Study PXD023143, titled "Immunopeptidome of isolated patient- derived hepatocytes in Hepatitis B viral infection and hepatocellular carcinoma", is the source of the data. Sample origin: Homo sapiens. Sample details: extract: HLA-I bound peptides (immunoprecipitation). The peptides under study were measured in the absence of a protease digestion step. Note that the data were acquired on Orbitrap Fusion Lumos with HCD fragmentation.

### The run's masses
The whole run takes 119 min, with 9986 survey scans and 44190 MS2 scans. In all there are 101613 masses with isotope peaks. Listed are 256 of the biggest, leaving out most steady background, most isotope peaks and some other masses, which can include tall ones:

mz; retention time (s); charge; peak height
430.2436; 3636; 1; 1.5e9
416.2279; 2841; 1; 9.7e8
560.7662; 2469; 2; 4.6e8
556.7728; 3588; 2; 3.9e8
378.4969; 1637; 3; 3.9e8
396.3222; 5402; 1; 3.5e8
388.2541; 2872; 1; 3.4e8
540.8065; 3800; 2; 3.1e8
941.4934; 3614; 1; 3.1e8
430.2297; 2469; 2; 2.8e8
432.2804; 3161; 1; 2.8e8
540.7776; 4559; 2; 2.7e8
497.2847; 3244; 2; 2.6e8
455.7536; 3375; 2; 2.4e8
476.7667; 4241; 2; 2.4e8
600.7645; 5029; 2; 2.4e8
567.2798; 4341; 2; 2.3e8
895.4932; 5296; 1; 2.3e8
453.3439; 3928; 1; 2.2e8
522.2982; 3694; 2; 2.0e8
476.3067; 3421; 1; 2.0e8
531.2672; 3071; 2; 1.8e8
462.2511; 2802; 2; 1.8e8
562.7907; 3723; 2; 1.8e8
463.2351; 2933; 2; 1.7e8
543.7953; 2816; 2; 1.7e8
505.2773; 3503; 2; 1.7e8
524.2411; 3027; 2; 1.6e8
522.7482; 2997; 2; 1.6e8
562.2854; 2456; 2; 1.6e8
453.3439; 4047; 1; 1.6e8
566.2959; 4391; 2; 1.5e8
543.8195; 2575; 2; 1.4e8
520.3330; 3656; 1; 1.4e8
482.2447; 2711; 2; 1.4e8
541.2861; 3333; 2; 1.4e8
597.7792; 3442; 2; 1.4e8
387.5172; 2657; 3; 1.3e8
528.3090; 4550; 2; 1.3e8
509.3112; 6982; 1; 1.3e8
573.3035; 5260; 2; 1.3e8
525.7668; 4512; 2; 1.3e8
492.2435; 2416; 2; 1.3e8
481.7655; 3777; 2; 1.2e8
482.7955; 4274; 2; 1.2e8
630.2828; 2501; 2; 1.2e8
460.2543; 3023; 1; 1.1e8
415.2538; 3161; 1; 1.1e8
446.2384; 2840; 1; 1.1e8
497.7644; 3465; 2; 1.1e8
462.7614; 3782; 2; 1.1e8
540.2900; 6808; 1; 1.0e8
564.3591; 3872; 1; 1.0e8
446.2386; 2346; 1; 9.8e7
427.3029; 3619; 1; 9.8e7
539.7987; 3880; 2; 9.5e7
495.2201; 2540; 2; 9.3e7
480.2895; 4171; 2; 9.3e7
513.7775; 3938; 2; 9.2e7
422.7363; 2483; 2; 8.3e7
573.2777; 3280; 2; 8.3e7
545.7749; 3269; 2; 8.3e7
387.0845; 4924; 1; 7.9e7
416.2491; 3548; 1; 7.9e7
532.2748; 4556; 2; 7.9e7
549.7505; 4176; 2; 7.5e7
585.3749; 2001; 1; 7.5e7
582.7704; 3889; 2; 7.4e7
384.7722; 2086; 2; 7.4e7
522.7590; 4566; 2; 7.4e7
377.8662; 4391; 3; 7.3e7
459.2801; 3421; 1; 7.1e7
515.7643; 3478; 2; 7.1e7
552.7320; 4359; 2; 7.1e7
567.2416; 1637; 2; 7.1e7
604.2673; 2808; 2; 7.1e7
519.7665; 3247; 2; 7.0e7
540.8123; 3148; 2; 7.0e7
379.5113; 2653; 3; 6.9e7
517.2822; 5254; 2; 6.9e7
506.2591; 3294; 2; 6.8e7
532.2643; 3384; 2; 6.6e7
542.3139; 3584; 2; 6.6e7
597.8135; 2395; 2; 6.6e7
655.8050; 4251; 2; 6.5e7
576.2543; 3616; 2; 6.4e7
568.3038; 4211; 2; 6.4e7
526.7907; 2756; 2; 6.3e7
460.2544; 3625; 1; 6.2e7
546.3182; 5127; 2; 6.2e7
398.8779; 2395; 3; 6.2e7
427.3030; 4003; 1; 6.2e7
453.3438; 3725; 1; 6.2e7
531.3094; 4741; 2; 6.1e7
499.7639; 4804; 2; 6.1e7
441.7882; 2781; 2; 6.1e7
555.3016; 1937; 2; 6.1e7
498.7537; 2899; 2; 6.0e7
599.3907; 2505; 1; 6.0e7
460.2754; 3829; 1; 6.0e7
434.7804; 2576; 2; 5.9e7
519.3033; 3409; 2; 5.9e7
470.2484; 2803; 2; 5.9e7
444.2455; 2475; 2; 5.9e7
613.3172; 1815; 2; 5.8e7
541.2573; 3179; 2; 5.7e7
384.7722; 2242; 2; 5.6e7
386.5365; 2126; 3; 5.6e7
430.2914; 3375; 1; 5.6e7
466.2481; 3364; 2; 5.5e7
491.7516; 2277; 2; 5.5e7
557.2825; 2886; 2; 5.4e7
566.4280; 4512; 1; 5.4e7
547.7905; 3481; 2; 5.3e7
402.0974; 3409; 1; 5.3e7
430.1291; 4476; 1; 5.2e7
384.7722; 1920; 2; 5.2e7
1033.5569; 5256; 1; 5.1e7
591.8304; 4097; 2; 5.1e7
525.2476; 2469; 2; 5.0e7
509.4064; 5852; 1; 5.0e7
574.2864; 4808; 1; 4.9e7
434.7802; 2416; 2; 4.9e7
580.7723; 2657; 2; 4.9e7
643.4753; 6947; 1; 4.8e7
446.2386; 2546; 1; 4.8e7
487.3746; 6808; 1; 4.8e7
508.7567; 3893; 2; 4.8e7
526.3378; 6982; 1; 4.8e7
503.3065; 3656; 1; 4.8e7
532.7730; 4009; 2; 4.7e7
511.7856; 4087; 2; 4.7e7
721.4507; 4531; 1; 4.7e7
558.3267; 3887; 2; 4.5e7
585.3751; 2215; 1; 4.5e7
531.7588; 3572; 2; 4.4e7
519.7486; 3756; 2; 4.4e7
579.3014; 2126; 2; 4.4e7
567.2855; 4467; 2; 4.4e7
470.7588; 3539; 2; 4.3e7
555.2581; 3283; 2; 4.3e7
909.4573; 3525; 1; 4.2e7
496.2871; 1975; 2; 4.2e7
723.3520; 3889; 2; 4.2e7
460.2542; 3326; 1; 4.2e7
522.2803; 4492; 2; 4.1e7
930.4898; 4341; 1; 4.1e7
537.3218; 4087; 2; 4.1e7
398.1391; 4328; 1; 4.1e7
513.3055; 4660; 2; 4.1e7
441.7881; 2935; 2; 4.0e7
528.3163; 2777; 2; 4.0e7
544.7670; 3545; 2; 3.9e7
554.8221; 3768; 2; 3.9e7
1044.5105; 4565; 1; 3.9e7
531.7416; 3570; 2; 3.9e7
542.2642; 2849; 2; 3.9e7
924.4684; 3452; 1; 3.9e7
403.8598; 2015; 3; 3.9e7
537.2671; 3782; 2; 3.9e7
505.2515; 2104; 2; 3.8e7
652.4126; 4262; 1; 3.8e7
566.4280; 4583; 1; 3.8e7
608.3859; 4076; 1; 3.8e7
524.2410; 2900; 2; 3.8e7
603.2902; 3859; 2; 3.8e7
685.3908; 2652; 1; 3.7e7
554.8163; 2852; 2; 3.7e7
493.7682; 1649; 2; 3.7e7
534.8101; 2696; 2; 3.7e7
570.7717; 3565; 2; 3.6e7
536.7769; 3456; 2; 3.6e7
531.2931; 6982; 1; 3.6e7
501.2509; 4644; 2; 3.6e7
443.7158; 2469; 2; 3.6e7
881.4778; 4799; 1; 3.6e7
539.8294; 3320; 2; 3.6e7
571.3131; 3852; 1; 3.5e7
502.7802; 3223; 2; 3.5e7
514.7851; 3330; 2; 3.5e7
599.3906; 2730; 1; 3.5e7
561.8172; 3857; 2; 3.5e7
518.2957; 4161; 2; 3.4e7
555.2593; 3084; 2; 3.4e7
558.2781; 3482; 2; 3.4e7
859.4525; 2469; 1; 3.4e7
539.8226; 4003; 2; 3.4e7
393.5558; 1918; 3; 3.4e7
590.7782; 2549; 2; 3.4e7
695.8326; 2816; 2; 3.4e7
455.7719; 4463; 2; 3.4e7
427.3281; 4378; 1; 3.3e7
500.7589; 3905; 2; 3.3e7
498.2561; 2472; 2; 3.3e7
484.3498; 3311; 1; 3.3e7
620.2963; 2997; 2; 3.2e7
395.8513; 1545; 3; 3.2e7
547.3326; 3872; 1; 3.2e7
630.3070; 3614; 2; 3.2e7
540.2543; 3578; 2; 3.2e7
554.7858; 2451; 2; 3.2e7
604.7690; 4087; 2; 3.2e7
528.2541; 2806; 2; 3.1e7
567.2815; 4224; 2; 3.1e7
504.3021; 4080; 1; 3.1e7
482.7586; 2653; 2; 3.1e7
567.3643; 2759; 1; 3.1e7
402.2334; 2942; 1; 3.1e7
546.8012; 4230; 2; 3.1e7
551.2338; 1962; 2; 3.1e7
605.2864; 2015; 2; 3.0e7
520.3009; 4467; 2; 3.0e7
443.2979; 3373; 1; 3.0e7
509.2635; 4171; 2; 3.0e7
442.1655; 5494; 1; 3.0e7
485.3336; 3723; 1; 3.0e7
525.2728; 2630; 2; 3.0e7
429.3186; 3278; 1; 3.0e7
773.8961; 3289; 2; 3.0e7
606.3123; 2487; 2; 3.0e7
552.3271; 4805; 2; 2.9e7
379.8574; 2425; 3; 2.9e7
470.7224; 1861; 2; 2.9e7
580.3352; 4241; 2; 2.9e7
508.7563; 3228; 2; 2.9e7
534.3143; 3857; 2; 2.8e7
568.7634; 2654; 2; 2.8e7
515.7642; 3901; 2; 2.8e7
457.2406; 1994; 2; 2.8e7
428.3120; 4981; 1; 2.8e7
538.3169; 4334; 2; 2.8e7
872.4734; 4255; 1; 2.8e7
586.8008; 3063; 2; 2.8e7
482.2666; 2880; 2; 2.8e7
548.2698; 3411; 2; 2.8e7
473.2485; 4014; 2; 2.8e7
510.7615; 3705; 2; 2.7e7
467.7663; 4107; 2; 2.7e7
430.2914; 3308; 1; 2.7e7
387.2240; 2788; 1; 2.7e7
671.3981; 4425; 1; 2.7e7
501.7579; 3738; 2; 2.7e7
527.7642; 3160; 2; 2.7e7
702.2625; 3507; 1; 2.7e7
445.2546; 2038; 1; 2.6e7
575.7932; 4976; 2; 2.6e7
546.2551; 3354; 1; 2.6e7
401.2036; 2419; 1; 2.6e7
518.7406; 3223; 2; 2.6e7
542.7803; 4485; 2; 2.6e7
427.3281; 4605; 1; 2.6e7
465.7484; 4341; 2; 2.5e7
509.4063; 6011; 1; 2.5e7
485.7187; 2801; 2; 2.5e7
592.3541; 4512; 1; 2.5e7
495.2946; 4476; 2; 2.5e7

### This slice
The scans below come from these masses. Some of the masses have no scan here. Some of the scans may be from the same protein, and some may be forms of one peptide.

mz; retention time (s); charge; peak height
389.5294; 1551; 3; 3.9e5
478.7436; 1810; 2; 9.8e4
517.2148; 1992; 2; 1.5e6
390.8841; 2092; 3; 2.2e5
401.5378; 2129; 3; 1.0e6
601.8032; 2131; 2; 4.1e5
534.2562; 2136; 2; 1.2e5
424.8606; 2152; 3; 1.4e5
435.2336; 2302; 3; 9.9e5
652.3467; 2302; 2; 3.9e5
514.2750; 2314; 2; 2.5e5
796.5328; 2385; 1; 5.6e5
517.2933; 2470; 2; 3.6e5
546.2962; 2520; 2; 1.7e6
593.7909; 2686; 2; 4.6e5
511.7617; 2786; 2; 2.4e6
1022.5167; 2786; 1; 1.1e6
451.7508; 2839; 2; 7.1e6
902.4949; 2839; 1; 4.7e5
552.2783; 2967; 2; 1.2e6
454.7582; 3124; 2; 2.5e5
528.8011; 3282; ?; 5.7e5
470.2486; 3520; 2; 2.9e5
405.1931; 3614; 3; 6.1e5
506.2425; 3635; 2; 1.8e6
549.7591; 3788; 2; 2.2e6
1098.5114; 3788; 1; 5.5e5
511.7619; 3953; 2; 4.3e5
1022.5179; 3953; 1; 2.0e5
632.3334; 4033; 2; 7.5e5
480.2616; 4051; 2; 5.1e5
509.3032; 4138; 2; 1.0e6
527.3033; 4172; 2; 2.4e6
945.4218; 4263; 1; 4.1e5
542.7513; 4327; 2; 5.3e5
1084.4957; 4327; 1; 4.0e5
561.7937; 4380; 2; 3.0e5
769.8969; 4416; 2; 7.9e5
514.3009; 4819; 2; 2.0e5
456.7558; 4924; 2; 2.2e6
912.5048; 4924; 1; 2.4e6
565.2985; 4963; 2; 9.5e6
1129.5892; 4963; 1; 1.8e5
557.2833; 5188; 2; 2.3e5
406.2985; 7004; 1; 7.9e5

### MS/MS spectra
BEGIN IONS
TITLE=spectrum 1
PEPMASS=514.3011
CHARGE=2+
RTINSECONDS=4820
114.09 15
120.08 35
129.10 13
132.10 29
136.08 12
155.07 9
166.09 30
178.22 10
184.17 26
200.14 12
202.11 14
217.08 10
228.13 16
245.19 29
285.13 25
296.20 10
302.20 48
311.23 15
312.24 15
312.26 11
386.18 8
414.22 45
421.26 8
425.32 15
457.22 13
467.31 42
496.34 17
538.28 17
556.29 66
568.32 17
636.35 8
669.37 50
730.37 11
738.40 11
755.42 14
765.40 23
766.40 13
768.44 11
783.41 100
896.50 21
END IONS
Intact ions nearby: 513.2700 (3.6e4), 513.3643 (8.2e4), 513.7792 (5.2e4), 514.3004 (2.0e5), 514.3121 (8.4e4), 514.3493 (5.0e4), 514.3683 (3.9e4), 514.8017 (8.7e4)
What it could be:
1. FHTAVLNLL, 99%
Matched peaks:
- 783.41: b7
- 556.29: b5
- 669.37: b6
- 120.08: imm(F)
- 245.19: y2
- 132.10: y1
- 285.13: b2
- 765.40: b7-H2O
- 896.50: b8
- 538.28: b5-H2O
- 228.13: int. LN
- 114.09: y1-H2O
- 755.42: a7
- 457.22: b4
- 200.14: int. LN-CO
- 386.18: b3

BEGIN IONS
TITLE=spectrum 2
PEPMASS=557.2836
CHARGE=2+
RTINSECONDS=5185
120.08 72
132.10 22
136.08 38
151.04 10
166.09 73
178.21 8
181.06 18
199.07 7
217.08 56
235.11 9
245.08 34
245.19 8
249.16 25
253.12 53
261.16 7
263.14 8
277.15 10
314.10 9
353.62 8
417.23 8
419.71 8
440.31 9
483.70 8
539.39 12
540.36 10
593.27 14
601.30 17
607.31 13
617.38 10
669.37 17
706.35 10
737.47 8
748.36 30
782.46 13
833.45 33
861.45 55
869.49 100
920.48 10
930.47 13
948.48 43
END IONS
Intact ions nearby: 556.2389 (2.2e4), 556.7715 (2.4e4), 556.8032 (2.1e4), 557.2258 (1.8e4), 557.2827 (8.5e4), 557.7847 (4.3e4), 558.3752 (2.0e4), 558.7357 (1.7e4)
What it could be:
1. DESLRFLSF, 99%
Matched peaks:
- 869.49: y7
- 166.09: y1
- 120.08: imm(F)
- 217.08: a2
- 861.45: b7
- 253.12: y2
- 948.48: b8
- 245.08: b2
- 833.45: a7
- 748.36: b6
- 601.30: b5
- 669.37: y5
- 782.46: y6
- 930.47: b8-H2O
- 920.48: a8
- 235.11: y2-H2O
- 314.10: b3-H2O
- 261.16: int. FL

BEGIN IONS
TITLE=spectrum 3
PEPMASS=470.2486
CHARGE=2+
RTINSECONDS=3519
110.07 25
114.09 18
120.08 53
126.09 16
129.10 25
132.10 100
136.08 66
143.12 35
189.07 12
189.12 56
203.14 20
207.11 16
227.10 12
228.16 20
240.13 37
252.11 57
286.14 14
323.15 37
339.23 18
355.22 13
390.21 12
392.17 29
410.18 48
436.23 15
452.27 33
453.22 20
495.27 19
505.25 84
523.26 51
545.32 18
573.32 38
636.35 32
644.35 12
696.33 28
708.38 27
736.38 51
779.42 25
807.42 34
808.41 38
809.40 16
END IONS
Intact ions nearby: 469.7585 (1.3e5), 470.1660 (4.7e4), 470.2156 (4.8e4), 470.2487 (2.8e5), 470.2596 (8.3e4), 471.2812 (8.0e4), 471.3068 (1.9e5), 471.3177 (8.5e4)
What it could be:
1. NHASIIDGI, 99%
Matched peaks:
- 132.10: y1
- 505.25: b5-H2O
- 252.11: b2
- 189.12: y2
- 523.26: b5
- 410.18: b4
- 323.15: b3
- 636.35: b6
- 392.17: b4-H2O
- 110.07: imm(H)
- 495.27: a5
- 114.09: y1-H2O
- 286.14: y3-H2O

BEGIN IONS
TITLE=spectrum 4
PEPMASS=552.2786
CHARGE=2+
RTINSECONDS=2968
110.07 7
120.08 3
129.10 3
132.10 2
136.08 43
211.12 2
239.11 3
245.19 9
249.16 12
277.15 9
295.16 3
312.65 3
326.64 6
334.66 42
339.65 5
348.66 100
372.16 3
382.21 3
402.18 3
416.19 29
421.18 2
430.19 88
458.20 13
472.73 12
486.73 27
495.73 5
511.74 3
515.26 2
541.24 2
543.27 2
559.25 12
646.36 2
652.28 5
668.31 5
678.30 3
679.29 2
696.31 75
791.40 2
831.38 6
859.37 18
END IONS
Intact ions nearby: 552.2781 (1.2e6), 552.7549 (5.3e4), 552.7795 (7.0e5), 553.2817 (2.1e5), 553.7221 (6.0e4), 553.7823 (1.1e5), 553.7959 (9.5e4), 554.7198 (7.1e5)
What it could be:
1. ARDDTHYLL, 99%
Matched peaks:
- 348.66: b6(2+)
- 430.19: b7(2+)
- 696.31: b6
- 136.08: imm(Y)
- 486.73: b8(2+)
- 859.37: b7
- 458.20: b4
- 559.25: b5
- 249.16: int. YL-CO
- 277.15: int. YL
- 245.19: y2
- 110.07: imm(H)
- 831.38: a7
- 668.31: a6
- 339.65: b6-H2O(2+)
- 678.30: b6-H2O
- 402.18: int. THY
- 239.11: int. TH
- 543.27: precursor-H2O(2+)
- 421.18: b7-H2O(2+)
- 132.10: y1
- 211.12: b2-NH3
- 541.24: b5-H2O
- 646.36: y5
- 515.26: int. THYL

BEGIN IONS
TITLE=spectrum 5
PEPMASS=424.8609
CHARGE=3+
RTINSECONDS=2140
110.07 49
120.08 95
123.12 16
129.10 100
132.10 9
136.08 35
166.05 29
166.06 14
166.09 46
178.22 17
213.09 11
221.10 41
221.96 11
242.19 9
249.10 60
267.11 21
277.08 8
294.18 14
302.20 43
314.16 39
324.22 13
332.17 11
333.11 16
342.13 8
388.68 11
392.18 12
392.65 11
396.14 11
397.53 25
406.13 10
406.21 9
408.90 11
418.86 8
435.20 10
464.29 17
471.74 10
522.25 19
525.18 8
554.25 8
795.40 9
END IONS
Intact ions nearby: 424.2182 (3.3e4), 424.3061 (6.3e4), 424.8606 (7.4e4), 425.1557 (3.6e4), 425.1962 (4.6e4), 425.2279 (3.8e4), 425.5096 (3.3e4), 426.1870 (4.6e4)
What it could be:
1. EHM[Oxidation]EEHGIKF, 90%
Matched peaks:
- 120.08: imm(F)
- 249.10: b2-H2O
- 110.07: imm(H)
- 166.09: y1
- 267.11: b2
- 464.29: y4
- 294.18: y2
- 396.14: b3-H2O
- 406.13: int. M[Oxidation]EE
- 418.86: precursor-H2O(3+)
- 525.18: b4-H2O
- 554.25: b9(2+)

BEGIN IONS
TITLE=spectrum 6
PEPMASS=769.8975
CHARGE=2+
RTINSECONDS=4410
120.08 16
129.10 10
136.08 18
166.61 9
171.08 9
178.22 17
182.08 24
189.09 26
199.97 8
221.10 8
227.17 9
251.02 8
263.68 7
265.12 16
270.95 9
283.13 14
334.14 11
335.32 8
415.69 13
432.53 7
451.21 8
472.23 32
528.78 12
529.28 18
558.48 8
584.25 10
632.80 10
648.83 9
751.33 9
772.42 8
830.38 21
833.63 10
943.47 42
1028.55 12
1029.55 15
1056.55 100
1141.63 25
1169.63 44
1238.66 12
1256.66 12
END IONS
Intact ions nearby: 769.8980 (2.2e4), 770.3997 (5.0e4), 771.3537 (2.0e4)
What it could be:
1. FQARPDDLLISTY, 99%
Matched peaks:
- 1056.55: b9
- 1169.63: b10
- 943.47: b8
- 472.23: b8(2+)
- 189.09: int. ST
- 1141.63: a10
- 182.08: y1
- 830.38: b7
- 136.08: imm(Y)
- 120.08: imm(F)
- 265.12: y2-H2O
- 1029.55: a9+i
- 283.13: y2
- 415.69: b7(2+)
- 1238.66: b11-H2O
- 1028.55: a9
- 1256.66: b11
- 528.78: b9(2+)
- 227.17: int. LL
- 171.08: int. ST-H2O

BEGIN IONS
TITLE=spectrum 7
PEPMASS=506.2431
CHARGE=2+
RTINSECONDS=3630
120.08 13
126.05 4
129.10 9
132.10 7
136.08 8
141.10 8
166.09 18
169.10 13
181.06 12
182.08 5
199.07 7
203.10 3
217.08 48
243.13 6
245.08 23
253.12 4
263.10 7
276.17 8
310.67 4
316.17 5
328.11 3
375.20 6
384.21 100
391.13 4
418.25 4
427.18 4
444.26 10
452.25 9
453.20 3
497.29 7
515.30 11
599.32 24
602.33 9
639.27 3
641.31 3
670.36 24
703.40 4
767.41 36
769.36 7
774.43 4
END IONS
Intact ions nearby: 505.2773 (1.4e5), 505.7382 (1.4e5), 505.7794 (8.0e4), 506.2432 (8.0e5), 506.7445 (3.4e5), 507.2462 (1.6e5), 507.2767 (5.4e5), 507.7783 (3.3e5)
What it could be:
1. DEPAFKASF, 99%
Matched peaks:
- 384.21: y7(2+)
- 217.08: a2
- 767.41: y7
- 670.36: y6
- 599.32: y5
- 245.08: b2
- 166.09: y1
- 120.08: imm(F)
- 169.10: int. PA
- 515.30: int. PAFKA
- 444.26: int. PAFK
- 452.25: y4
- 602.33: int. PAFKAS
- 141.10: int. PA-CO
- 276.17: int. FK
- 375.20: y7-H2O(2+)
- 316.17: int. PAF
- 253.12: y2
- 418.25: int. AFKA

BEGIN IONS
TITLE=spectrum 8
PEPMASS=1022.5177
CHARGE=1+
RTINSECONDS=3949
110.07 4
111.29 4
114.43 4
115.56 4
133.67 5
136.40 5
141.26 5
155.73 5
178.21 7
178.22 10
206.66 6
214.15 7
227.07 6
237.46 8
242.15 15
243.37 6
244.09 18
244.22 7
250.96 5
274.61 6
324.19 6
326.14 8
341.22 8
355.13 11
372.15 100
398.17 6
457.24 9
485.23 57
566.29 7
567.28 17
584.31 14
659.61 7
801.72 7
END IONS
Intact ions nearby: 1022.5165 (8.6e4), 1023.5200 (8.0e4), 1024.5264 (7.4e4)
What it could be:
1. NEQLVIGSY, 99%
Matched peaks:
- 372.15: b3
- 485.23: b4
- 244.09: b2
- 567.28: b5-NH3
- 242.15: int. QL
- 584.31: b5
- 457.24: a4
- 326.14: y3
- 341.22: int. QLV
- 566.29: b5-H2O
- 214.15: int. QL-CO

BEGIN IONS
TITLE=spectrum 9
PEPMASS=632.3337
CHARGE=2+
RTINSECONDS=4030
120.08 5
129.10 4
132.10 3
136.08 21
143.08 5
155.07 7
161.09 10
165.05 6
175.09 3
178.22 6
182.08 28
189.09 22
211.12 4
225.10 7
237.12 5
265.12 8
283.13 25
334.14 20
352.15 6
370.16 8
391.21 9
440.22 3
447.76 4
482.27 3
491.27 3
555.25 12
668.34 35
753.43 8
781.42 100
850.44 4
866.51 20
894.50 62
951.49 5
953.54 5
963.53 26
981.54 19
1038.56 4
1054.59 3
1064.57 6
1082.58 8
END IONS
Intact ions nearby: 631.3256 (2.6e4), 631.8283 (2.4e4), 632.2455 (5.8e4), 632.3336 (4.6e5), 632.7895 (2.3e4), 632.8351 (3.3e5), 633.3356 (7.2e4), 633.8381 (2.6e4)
Compared with scan 6, the neutral mass is about 275.13 Da lighter. Shared peaks include scan 6's y1 and y2. Moved by the same mass, divided by the ion's charge: scan 6's b7 to 555.25 (b5 here), b8 to 668.34 (b6 here), b9 to 781.42 (b7 here), b9(2+) to 391.21 (b7(2+) here), b10 to 894.50 (b8 here).
What it could be:
1. ARPDDLLISTY, 99%
Matched peaks:
- 781.42: b7
- 894.50: b8
- 668.34: b6
- 182.08: y1
- 963.53: b9-H2O
- 283.13: y2
- 189.09: int. ST
- 136.08: imm(Y)
- 866.51: a8
- 981.54: b9
- 555.25: b5
- 161.09: int. ST-CO
- 391.21: b7(2+)
- 1082.58: b10
- 370.16: y3
- 265.12: y2-H2O
- 753.43: a7
- 352.15: y3-H2O
- 1064.57: b10-H2O
- 953.54: a9
- 447.76: b8(2+)
- 211.12: b2-NH3
- 1054.59: a10
- 440.22: b4
- 491.27: b9(2+)
- 482.27: b9-H2O(2+)

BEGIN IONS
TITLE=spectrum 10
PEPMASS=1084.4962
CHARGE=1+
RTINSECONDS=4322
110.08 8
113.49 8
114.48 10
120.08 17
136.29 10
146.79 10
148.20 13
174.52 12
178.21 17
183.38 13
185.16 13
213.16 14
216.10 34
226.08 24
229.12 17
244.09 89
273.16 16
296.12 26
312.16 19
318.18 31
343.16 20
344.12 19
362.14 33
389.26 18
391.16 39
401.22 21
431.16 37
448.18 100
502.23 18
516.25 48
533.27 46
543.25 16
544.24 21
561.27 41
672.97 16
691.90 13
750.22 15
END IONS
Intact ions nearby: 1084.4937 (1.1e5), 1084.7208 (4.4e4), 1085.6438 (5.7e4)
What it could be:
1. NEFGLVENY, 99%
Matched peaks:
- 448.18: b4
- 244.09: b2
- 533.27: a5
- 561.27: b5
- 391.16: b3
- 431.16: b4-NH3
- 216.10: a2
- 318.18: int. FGL
- 296.12: y2
- 544.24: b5-NH3
- 343.16: int. VEN
- 120.08: imm(F)
- 229.12: int. VE
- 543.25: b5-H2O
- 213.16: int. LV
- 185.16: int. LV-CO

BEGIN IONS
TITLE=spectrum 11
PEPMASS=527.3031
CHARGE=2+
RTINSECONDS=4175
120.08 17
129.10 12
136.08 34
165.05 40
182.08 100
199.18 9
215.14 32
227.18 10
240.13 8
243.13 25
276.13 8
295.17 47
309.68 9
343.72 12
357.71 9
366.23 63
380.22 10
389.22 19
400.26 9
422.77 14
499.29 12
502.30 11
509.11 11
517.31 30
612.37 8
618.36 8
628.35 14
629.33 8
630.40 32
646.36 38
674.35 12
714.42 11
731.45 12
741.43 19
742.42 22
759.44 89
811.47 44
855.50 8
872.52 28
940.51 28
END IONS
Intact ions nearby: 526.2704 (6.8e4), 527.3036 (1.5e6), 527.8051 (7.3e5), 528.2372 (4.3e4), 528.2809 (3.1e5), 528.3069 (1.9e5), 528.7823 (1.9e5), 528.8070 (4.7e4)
What it could be:
1. IEKQFLLY, 99%
Matched peaks:
- 182.08: y1
- 759.44: b6
- 295.17: y2
- 811.47: y6
- 646.36: b5
- 136.08: imm(Y)
- 215.14: a2
- 517.31: int. KQFL
- 940.51: y7
- 872.52: b7
- 243.13: b2
- 742.42: b6-NH3
- 389.22: int. QFL
- 741.43: b6-H2O
- 120.08: imm(F)
- 628.35: b5-H2O
- 731.45: a6
- 499.29: b4
- 502.30: int. QFLL
- 227.18: int. LL
- 380.22: b6(2+)
- 199.18: int. LL-CO
- 276.13: int. QF
- 618.36: a5
- 855.50: b7-NH3
- 629.33: b5-NH3

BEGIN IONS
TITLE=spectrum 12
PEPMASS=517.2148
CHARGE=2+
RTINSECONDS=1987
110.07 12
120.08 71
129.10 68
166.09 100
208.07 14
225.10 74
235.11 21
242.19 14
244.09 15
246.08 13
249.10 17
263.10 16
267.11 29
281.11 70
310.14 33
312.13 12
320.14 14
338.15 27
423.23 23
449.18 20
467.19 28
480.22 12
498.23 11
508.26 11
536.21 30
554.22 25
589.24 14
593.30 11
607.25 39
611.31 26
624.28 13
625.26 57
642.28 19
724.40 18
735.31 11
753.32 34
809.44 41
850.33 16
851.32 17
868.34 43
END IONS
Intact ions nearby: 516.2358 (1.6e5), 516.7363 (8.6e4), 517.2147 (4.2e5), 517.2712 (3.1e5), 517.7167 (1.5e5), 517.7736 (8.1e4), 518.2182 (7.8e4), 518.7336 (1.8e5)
What it could be:
1. EHAESAQDF, 99%
Matched peaks:
- 166.09: y1
- 120.08: imm(F)
- 281.11: y2
- 625.26: b6
- 868.34: b8
- 607.25: b6-H2O
- 753.32: b7
- 536.21: b5-H2O
- 267.11: b2
- 467.19: b4
- 338.15: b3
- 554.22: b5
- 449.18: b4-H2O
- 249.10: b2-H2O
- 851.32: b8-NH3
- 263.10: y2-H2O
- 850.33: b8-H2O
- 244.09: int. QD
- 320.14: b3-H2O
- 110.07: imm(H)
- 735.31: b7-H2O

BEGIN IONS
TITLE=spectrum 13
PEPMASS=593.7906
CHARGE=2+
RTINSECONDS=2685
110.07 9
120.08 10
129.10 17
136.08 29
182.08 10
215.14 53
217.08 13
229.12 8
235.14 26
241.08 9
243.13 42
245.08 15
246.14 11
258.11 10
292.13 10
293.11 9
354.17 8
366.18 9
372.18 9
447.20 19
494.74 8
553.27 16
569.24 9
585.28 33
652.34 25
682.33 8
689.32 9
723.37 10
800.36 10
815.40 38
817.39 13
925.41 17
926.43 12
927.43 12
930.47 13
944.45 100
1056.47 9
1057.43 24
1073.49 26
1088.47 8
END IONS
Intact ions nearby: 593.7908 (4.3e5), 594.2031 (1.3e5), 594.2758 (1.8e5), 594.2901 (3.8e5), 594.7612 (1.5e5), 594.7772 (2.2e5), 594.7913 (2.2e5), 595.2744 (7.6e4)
What it could be:
1. LEEYVRSQY, 99%
Matched peaks:
- 944.45: y7
- 215.14: a2
- 243.13: b2
- 815.40: y6
- 136.08: imm(Y)
- 1073.49: y8
- 652.34: y5
- 553.27: y4
- 292.13: y2-H2O
- 182.08: y1
- 293.11: y2-NH3
- 372.18: b3
- 1056.47: y8-NH3
- 354.17: b3-H2O
- 494.74: b8-NH3(2+)

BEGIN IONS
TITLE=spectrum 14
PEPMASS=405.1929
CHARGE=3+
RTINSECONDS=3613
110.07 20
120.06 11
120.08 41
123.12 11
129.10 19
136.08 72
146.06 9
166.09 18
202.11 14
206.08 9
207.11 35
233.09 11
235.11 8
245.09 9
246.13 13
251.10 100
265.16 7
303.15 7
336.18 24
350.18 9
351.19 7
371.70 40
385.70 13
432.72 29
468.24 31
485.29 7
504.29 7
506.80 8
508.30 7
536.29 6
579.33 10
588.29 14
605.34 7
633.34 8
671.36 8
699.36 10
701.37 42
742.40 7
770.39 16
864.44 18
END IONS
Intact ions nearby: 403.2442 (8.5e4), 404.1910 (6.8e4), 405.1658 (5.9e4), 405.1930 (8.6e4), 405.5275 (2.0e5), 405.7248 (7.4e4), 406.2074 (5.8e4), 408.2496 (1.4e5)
What it could be:
1. DYAYLREHF, 99%
Matched peaks:
- 251.10: a2
- 136.08: imm(Y)
- 701.37: y5
- 120.08: imm(F)
- 207.11: int. YA-CO
- 468.24: y7(2+)
- 432.72: y6(2+)
- 110.07: imm(H)
- 864.44: y6
- 166.09: y1
- 588.29: y4
- 235.11: int. YA
- 303.15: y2
- 351.19: y5(2+)
- 504.29: int. AYLR
- 536.29: int. LREH

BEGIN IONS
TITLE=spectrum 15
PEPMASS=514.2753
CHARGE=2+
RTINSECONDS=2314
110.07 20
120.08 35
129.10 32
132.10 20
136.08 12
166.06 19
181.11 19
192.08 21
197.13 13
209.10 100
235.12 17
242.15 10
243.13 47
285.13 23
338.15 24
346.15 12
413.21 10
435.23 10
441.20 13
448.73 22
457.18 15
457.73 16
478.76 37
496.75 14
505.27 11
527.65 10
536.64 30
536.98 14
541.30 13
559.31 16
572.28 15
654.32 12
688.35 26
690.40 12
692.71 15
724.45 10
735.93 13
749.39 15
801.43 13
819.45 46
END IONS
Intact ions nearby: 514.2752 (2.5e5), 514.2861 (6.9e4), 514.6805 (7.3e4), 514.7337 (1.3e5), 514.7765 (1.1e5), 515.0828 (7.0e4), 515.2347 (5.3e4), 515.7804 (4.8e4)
What it could be:
1. AHETSKLEI, 99%
Matched peaks:
- 209.10: b2
- 243.13: y2-H2O
- 819.45: y7
- 478.76: y8(2+)
- 338.15: b3
- 448.73: b8(2+)
- 110.07: imm(H)
- 132.10: y1
- 181.11: a2
- 749.39: b7-H2O
- 801.43: y7-H2O
- 690.40: y6
- 654.32: b6
- 505.27: precursor-H2O(2+)

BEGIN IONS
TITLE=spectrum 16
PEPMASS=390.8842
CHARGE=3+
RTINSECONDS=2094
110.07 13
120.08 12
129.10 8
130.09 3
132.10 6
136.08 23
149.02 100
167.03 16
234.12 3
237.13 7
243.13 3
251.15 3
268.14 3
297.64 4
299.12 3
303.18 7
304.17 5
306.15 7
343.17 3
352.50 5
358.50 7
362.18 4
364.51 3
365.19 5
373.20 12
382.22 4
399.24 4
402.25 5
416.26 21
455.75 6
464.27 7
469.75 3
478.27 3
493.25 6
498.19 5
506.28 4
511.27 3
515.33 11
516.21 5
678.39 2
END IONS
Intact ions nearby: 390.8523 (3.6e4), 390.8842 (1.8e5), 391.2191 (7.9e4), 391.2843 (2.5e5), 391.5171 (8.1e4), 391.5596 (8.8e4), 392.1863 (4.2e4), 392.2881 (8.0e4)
What it could be:
1. VHQQYVQRI, 99%
Matched peaks:
- 136.08: imm(Y)
- 416.26: y3
- 110.07: imm(H)
- 515.33: y4
- 237.13: b2
- 493.25: b4
- 132.10: y1
- 365.19: b3
- 399.24: y3-NH3
- 511.27: b8-H2O(2+)
- 678.39: y5

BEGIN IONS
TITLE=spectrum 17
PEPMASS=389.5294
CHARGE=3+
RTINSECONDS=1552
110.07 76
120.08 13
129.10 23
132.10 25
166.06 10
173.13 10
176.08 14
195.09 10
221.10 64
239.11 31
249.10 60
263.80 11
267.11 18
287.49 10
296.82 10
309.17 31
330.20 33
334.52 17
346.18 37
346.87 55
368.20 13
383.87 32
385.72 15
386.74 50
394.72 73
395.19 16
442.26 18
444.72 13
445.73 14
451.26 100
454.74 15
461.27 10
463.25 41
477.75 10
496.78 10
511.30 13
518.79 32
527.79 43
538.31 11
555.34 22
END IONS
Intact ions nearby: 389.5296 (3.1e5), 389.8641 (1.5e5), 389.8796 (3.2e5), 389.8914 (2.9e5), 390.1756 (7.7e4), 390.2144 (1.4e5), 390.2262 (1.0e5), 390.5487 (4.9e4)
What it could be:
1. THQEHRVM[Oxidation]L, 65%
2. EFDPSKPFSL, 10%
3. another sequence or form, 25%
Matched peaks, taking the likeliest candidate:
- 110.07: imm(H)
- 221.10: b2-H2O
- 239.11: b2
- 132.10: y1
- 395.19: b6(2+)
- 368.20: precursor-CH4SO(3+)
- 444.72: b7(2+)

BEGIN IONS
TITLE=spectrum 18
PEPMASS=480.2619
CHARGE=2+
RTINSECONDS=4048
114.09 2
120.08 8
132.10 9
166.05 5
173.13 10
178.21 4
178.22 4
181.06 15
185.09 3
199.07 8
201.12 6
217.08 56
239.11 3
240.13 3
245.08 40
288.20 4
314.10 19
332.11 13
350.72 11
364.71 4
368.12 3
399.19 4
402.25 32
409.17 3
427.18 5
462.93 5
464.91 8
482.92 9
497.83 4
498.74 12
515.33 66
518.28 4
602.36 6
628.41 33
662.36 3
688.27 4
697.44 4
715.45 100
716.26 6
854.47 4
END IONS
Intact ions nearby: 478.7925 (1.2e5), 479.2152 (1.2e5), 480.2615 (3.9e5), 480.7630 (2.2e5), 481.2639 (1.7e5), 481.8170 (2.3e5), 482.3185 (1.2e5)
What it could be:
1. DESLLNRL, 99%
Matched peaks:
- 715.45: y6
- 515.33: y4
- 217.08: a2
- 245.08: b2
- 628.41: y5
- 402.25: y3
- 314.10: b3-H2O
- 332.11: b3
- 173.13: int. SL-CO
- 132.10: y1
- 201.12: int. SL
- 427.18: b4-H2O
- 288.20: y2
- 697.44: y6-H2O
- 114.09: y1-H2O

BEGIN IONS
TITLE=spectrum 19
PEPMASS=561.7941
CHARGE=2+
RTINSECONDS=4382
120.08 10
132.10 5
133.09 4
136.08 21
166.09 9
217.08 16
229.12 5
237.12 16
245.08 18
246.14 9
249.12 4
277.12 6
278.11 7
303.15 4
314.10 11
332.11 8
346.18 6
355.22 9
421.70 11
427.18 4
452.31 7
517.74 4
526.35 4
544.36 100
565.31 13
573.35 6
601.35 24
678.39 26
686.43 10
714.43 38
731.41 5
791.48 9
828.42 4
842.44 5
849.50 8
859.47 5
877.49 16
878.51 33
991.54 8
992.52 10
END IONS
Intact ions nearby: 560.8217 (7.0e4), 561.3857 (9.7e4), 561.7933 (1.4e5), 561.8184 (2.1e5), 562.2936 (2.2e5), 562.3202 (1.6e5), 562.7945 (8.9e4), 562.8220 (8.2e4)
Against scan 18, this peptide measures about 163.06 Da heavier. Shared peaks include that scan's b2 and b3. Shifted by that mass: scan 18's y3 to 565.31 (y4 here), y4 to 678.39 (y5 here), y5 to 791.48 (y6 here), y6 to 878.51 (y7 here).
What it could be:
1. DESLLNRLY, 95%
Matched peaks:
- 878.51: y7
- 678.39: y5
- 136.08: imm(Y)
- 245.08: b2
- 217.08: a2
- 565.31: y4
- 314.10: b3-H2O
- 791.48: y6
- 332.11: b3
- 427.18: b4-H2O
- 828.42: b7
Probable co-eluting peptide: RYPAIIYNI [z=2] - y1 132.10, y2 246.14, b5 601.35, b6 714.43, b7 877.49, b8 991.54

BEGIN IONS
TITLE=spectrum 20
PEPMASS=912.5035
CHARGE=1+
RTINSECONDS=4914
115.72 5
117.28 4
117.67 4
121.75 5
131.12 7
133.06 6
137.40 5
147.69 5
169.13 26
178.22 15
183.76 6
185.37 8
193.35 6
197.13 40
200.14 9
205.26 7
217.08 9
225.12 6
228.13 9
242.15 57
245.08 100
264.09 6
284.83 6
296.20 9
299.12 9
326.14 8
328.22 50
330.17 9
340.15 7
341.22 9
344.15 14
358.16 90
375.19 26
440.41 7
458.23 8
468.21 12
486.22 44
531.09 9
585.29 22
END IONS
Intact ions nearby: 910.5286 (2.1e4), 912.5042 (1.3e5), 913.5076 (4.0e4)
What it could be:
1. DEIQVPVL, 98%
Matched peaks:
- 245.08: b2
- 358.16: b3
- 242.15: int. IQ
- 328.22: y3
- 486.22: b4
- 197.13: int. VP
- 169.13: int. VP-CO
- 585.29: b5
- 468.21: b4-H2O
- 200.14: int. QV-CO
- 341.22: int. IQV
- 228.13: int. QV
- 330.17: a3
- 217.08: a2
- 296.20: int. VPV
- 458.23: a4

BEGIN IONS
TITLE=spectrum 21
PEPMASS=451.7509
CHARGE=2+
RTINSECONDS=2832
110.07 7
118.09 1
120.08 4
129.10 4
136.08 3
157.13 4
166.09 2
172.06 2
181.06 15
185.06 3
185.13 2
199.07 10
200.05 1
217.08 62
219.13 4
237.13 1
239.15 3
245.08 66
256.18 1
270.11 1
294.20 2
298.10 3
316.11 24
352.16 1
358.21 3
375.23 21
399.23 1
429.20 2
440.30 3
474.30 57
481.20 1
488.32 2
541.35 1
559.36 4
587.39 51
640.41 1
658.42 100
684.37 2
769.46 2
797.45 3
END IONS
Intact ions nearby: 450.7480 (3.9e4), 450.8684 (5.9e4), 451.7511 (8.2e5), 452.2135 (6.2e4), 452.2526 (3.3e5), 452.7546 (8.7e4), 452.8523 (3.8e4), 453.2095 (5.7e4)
What it could be:
1. DEALVRTV, 99%
Matched peaks:
- 658.42: y6
- 245.08: b2
- 217.08: a2
- 474.30: y4
- 587.39: y5
- 316.11: b3
- 375.23: y3
- 157.13: int. AL-CO
- 219.13: y2
- 440.30: int. ALVR
- 358.21: y3-NH3
- 298.10: b3-H2O
- 185.13: int. AL
- 769.46: y7-H2O
- 294.20: y5(2+)
- 429.20: b4
- 684.37: b6
- 256.18: int. VR
- 640.41: y6-H2O
- 118.09: y1

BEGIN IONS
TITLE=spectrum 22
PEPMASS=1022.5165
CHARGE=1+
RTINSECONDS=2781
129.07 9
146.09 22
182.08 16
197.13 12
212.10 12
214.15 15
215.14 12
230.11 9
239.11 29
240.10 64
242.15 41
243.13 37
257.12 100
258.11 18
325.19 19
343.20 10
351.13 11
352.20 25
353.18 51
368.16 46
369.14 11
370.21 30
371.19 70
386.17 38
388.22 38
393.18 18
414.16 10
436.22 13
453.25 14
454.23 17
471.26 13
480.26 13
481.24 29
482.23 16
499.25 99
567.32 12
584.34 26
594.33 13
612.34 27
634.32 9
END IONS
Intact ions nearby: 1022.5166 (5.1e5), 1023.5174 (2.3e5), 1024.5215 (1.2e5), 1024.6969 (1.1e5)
What it could be:
1. IEQQIQTY, 98%
Matched peaks:
- 499.25: b4
- 371.19: b3
- 368.16: int. EQQ-H2O
- 386.17: int. EQQ
- 243.13: b2
- 370.21: int. QQI
- 481.24: b4-H2O
- 612.34: b5
- 584.34: a5
- 393.18: y3-H2O
- 182.08: y1
- 482.23: b4-NH3
- 471.26: a4
- 594.33: b5-H2O
- 215.14: a2
- 343.20: a3
- 634.32: y5-H2O

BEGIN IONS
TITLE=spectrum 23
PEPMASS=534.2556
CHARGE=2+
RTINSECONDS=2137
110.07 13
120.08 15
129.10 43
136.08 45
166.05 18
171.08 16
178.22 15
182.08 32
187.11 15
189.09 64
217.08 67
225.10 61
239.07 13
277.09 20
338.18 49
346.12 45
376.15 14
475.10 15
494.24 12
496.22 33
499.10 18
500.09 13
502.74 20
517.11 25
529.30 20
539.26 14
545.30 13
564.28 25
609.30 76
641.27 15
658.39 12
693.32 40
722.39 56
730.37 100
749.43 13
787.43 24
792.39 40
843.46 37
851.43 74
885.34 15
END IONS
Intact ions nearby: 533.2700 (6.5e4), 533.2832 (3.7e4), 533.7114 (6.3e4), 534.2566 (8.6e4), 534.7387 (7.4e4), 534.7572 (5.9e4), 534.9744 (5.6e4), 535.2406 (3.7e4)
What it could be:
1. SEEILRSSM[Oxidation], 99%
Matched peaks:
- 609.30: y5
- 851.43: y7
- 217.08: b2
- 189.09: a2
- 722.39: y6
- 346.12: b3
- 496.22: y4
- 787.43: y7-CH4SO
- 166.05: y1
- 545.30: y5-CH4SO
- 658.39: y6-CH4SO

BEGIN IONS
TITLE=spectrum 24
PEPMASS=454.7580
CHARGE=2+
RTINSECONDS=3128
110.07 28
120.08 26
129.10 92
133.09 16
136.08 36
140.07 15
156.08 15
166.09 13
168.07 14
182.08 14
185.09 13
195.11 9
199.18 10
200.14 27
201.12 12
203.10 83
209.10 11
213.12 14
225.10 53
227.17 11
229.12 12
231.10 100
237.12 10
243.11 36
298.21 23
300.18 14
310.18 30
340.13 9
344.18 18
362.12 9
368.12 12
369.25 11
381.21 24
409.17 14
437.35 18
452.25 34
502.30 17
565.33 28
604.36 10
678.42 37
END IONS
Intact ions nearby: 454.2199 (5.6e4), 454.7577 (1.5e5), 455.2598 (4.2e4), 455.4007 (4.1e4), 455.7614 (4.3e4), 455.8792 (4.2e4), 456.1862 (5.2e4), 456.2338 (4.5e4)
What it could be:
1. TELLAAKY, 99%
Matched peaks:
- 231.10: b2
- 203.10: a2
- 678.42: y6
- 136.08: imm(Y)
- 452.25: y4
- 310.18: y2
- 565.33: y5
- 200.14: int. AK
- 381.21: y3
- 298.21: int. LLA
- 344.18: b3
- 182.08: y1
- 227.17: int. LL
- 369.25: int. LLAA
- 199.18: int. LL-CO

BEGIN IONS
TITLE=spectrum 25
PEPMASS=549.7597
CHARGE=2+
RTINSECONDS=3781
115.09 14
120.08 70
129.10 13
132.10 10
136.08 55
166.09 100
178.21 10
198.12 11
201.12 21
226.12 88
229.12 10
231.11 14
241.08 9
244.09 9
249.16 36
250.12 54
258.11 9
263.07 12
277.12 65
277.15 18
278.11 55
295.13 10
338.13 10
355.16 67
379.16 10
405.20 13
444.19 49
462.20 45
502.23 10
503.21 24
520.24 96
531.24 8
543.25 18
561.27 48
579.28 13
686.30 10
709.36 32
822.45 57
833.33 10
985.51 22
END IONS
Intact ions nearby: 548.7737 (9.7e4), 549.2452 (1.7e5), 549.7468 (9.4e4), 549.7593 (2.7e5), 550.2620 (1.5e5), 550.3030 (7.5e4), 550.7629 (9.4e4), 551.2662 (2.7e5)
What it could be:
1. NYTTVPQEF, 95%
Matched peaks:
- 166.09: y1
- 520.24: y4
- 226.12: int. PQ
- 120.08: imm(F)
- 355.16: int. PQE
- 277.12: y2-H2O
- 136.08: imm(Y)
- 278.11: b2
- 250.12: a2
- 561.27: b5-H2O
- 462.20: b4-H2O
- 503.21: y4-NH3
- 201.12: int. TV
- 579.28: b5
- 198.12: int. PQ-CO
- 502.23: y4-H2O
- 295.13: y2
- 379.16: b3
- 258.11: int. QE

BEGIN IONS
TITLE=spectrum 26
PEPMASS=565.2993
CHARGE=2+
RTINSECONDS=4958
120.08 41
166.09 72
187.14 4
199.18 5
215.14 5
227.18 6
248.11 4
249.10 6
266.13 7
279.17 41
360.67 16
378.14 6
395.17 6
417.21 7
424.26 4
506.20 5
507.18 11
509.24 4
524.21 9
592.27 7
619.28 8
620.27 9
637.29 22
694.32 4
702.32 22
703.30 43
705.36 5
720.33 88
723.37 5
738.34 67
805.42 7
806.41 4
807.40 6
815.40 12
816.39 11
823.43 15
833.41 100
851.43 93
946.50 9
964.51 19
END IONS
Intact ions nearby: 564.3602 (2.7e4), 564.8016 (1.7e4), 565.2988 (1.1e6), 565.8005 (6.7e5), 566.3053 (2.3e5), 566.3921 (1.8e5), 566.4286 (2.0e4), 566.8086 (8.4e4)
What it could be:
1. QHEELTLLF, 99%
Matched peaks:
- 833.41: b7-H2O
- 851.43: b7
- 720.33: b6-H2O
- 166.09: y1
- 738.34: b6
- 279.17: y2
- 120.08: imm(F)
- 637.29: b5
- 964.51: b8
- 360.67: b6-H2O(2+)
- 823.43: a7
- 507.18: b4-NH3
- 946.50: b8-H2O
- 620.27: b5-NH3
- 524.21: b4
- 619.28: b5-H2O
- 417.21: b7-H2O(2+)
- 266.13: b2
- 395.17: b3
- 249.10: b2-NH3
- 378.14: b3-NH3
- 227.18: int. LL
- 199.18: int. LL-CO
- 506.20: b4-H2O
- 215.14: int. LT
- 187.14: int. LT-CO
- 248.11: b2-H2O
- 509.24: int. HEEL

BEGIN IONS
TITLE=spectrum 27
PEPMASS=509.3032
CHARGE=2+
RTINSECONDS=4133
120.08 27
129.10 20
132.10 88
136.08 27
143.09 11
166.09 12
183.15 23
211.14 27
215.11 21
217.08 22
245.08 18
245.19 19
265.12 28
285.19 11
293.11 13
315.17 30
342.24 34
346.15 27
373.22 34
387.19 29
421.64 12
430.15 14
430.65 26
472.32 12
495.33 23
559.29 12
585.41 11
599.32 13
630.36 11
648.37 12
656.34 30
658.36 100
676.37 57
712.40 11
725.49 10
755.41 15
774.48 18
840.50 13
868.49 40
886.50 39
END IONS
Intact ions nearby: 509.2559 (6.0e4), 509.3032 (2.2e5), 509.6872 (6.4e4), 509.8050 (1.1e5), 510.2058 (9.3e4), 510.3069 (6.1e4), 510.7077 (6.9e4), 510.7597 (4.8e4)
What it could be:
1. EYVKGVPLI, 99%
Matched peaks:
- 658.36: b6-H2O
- 132.10: y1
- 676.37: b6
- 868.49: b8-H2O
- 886.50: b8
- 342.24: y3
- 265.12: a2
- 211.14: int. PL
- 136.08: imm(Y)
- 183.15: int. PL-CO
- 245.19: y2
- 755.41: b7-H2O
- 293.11: b2
- 559.29: b5-H2O
- 648.37: a6
- 285.19: int. VKG
- 725.49: y7

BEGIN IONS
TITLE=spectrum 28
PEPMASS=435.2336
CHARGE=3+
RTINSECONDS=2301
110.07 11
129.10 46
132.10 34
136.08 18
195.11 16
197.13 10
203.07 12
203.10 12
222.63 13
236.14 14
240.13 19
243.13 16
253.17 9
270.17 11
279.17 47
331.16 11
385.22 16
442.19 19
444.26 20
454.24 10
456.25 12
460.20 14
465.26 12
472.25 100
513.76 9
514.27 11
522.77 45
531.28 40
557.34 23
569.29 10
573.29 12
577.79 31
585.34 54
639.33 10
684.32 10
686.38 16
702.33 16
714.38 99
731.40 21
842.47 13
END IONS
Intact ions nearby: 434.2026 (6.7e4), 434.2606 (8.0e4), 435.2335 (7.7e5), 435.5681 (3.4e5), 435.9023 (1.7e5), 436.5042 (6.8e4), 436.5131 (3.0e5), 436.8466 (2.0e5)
What it could be:
1. IRDSLEKSDQL, 99%
Matched peaks:
- 472.25: b4
- 714.38: b6
- 585.34: b5
- 522.77: b9(2+)
- 132.10: y1
- 577.79: b10-H2O(2+)
- 557.34: a5
- 444.26: a4
- 702.33: y6-NH3
- 243.13: y2-NH3
- 385.22: b3
- 686.38: a6
- 460.20: int. EKSD
- 842.47: b7
- 456.25: b8-H2O(2+)
- 573.29: y5-NH3
- 465.26: b8(2+)
- 203.07: int. DS
- 331.16: int. KSD
- 514.27: b9-H2O(2+)+i
- 454.24: b4-H2O
- 253.17: b2-NH3
- 513.76: b9-H2O(2+)

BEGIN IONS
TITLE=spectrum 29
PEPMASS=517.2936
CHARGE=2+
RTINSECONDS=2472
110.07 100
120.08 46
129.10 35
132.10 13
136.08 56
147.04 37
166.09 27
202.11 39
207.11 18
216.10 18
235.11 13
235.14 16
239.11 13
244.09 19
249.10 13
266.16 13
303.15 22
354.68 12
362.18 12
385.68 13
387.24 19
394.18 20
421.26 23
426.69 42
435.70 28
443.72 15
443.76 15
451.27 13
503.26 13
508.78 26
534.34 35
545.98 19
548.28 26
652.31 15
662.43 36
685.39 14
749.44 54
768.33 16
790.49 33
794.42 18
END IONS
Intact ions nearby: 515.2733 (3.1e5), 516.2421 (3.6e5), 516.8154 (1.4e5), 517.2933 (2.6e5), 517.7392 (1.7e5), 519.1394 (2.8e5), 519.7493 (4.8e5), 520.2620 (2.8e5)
What it could be:
1. NEQKIVRF, 99%
Matched peaks:
- 120.08: imm(F)
- 662.43: y5
- 534.34: y4
- 790.49: y6
- 166.09: y1
- 508.78: precursor-NH3(2+)
- 421.26: y3
- 244.09: b2
- 387.24: y6-NH3(2+)
- 216.10: a2
- 451.27: y7-H2O(2+)

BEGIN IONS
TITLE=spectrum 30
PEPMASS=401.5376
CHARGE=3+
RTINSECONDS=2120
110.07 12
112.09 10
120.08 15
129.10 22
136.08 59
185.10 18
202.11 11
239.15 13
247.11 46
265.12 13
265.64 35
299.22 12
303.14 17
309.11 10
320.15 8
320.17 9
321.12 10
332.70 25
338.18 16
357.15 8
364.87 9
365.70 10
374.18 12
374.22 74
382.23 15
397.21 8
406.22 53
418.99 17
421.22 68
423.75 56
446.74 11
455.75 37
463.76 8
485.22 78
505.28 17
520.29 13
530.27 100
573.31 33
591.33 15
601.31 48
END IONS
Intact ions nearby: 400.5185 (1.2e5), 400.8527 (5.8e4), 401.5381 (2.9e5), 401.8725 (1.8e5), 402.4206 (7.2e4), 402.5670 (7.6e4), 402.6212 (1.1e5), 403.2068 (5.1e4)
What it could be:
1. EYVRAVYRM[Oxidation], 90%
Matched peaks:
- 530.27: b4-H2O
- 485.22: y3
- 374.22: y6-CH4SO(2+)
- 421.22: y3-CH4SO
- 136.08: imm(Y)
- 423.75: y7-CH4SO(2+)
- 406.22: y6(2+)
- 601.31: b5-H2O
- 455.75: y7(2+)
- 265.64: b4-H2O(2+)
- 591.33: y5-CH4SO
- 265.12: a2
- 520.29: y4-CH4SO
- 374.18: b3-H2O
- 112.09: imm(R-NH3)
- 320.17: int. YR

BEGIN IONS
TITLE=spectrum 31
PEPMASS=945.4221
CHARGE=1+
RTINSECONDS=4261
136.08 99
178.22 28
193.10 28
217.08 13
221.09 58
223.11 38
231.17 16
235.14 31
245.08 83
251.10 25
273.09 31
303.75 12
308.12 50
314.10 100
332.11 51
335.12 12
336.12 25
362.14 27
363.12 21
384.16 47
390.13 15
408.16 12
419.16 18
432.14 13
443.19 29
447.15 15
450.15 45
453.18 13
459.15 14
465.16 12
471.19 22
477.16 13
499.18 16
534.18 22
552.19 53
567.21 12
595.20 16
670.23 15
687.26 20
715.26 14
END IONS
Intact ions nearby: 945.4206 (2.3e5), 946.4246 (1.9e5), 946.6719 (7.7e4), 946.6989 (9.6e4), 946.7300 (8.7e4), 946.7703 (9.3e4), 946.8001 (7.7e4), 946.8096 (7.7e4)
What it could be:
1. DESYGYVL, 99%
Matched peaks:
- 136.08: imm(Y)
- 245.08: b2
- 552.19: b5
- 332.11: b3
- 308.12: int. SYG
- 384.16: int. YGY
- 534.18: b5-H2O
- 471.19: int. SYGY
- 687.26: a6
- 231.17: y2
- 715.26: b6
- 217.08: a2
- 477.16: b4-H2O

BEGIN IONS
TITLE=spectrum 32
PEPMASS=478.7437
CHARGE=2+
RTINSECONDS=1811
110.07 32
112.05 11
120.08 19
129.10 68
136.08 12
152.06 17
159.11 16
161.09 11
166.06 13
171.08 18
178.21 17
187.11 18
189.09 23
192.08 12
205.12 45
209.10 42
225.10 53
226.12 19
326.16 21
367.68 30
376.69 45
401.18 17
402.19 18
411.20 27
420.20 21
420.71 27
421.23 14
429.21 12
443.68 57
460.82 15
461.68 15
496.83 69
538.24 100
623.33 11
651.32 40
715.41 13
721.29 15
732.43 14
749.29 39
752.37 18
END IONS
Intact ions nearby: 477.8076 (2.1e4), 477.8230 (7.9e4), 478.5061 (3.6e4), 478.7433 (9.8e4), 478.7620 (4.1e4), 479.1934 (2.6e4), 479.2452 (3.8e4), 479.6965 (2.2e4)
What it could be:
1. DERHITSV, 99%
Matched peaks:
- 538.24: b4
- 376.69: b6(2+)
- 205.12: y2
- 651.32: b5
- 110.07: imm(H)
- 367.68: b6-H2O(2+)
- 411.20: b7-H2O(2+)
- 326.16: b5(2+)
- 420.20: b7(2+)
- 752.37: b6
- 187.11: y2-H2O
- 401.18: b3
- 421.23: y7(2+)
- 623.33: a5

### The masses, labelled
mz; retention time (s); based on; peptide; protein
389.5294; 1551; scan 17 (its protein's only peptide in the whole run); THQEHRVM[Oxidation]L (uncertain); VCL, if the peptide is right (rests on one peptide)
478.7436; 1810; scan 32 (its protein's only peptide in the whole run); DERHITSV; NLRC4 (rests on one peptide)
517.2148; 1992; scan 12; EHAESAQDF; VMP1
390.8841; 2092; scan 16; VHQQYVQRI; VMP1
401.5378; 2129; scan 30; EYVRAVYRM[Oxidation]; CYP4V2
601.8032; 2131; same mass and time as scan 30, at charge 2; EYVRAVYRM[Oxidation]; CYP4V2
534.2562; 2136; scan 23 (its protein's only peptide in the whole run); SEEILRSSM[Oxidation]; HIVEP1 (rests on one peptide)
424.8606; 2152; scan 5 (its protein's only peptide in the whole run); EHM[Oxidation]EEHGIKF; TXNRD1 (rests on one peptide)
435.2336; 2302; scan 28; IRDSLEKSDQL; EXOC7
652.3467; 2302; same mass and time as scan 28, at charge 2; IRDSLEKSDQL; EXOC7
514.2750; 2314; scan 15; AHETSKLEI; MTUS1
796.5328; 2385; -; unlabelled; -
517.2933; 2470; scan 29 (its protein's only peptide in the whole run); NEQKIVRF; ZNF699 (rests on one peptide)
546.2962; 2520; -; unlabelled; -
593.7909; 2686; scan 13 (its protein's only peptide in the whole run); LEEYVRSQY; NR2F2 (or a close relative) (rests on one peptide)
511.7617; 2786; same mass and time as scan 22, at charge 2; IEQQIQTY; EXOC7
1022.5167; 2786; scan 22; IEQQIQTY; EXOC7
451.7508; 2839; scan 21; DEALVRTV; UBA7
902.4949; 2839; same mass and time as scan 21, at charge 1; DEALVRTV; UBA7
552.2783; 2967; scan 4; ARDDTHYLL; EXOSC10
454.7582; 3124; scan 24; TELLAAKY; KIF3C
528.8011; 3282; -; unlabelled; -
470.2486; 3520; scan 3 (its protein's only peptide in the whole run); NHASIIDGI; GCAT (rests on one peptide)
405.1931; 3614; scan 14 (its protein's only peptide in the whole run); DYAYLREHF; ZNF598 (rests on one peptide)
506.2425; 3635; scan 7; DEPAFKASF; ERAP1
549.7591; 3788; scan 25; NYTTVPQEF; SULT1A1
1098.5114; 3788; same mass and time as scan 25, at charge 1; NYTTVPQEF; SULT1A1
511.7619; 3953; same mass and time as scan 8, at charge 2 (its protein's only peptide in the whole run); NEQLVIGSY; TWF1 (rests on one peptide)
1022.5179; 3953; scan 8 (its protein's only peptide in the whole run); NEQLVIGSY; TWF1 (rests on one peptide)
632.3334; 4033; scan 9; ARPDDLLISTY; SULT1A1 (or a close relative)
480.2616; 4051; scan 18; DESLLNRL; PPP6R1
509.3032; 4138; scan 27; EYVKGVPLI; SULT1A1 (or a close relative)
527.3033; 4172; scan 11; IEKQFLLY; VMP1
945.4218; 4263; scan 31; DESYGYVL; EXOSC10
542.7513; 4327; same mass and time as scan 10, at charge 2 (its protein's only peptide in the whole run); NEFGLVENY; ARL13B (rests on one peptide)
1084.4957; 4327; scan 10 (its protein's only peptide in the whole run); NEFGLVENY; ARL13B (rests on one peptide)
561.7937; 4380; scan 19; DESLLNRLY; PPP6R1
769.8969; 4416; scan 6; FQARPDDLLISTY; SULT1A1 (or a close relative)
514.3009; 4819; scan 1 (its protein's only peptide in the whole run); FHTAVLNLL; INHBC (rests on one peptide)
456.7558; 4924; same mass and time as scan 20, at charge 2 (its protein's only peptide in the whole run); DEIQVPVL; RAB3GAP2 (rests on one peptide)
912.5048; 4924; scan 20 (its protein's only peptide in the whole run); DEIQVPVL; RAB3GAP2 (rests on one peptide)
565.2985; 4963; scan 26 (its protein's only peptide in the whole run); QHEELTLLF; ANGPTL8 (rests on one peptide)
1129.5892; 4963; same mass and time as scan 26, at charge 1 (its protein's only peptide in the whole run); QHEELTLLF; ANGPTL8 (rests on one peptide)
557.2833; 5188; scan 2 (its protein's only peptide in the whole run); DESLRFLSF; TUBGCP3 (rests on one peptide)
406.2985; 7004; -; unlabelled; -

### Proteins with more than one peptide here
- Scans 4 and 31: 2 peptides of Exosome complex component 10 (EXOSC10, Q01780). These scans cover residues 437-445 and 525-532 of its 885 residues.
- Scans 6, 9, 25 and 27: 4 peptides of Sulfotransferase 1A1 (SULT1A1, P50225). These scans cover residues 13-21, 34-46 and 239-247 of its 295 residues. 3 of the peptides could also come from a close relative.
- Scans 11, 12 and 16: 3 peptides of Vacuole membrane protein 1 (VMP1, Q96GC9). These scans cover residues 98-113 and 232-240 of its 406 residues.
- Scans 18 and 19: 2 peptides of Serine/threonine-protein phosphatase 6 regulatory subunit 1 (PPP6R1, Q9UPN7). These scans cover residues 99-107 of its 881 residues.
- Scans 22 and 28: 2 peptides of Exocyst complex component 7 (EXOC7, Q9UPT5). These scans cover residues 28-38 and 612-619 of its 735 residues.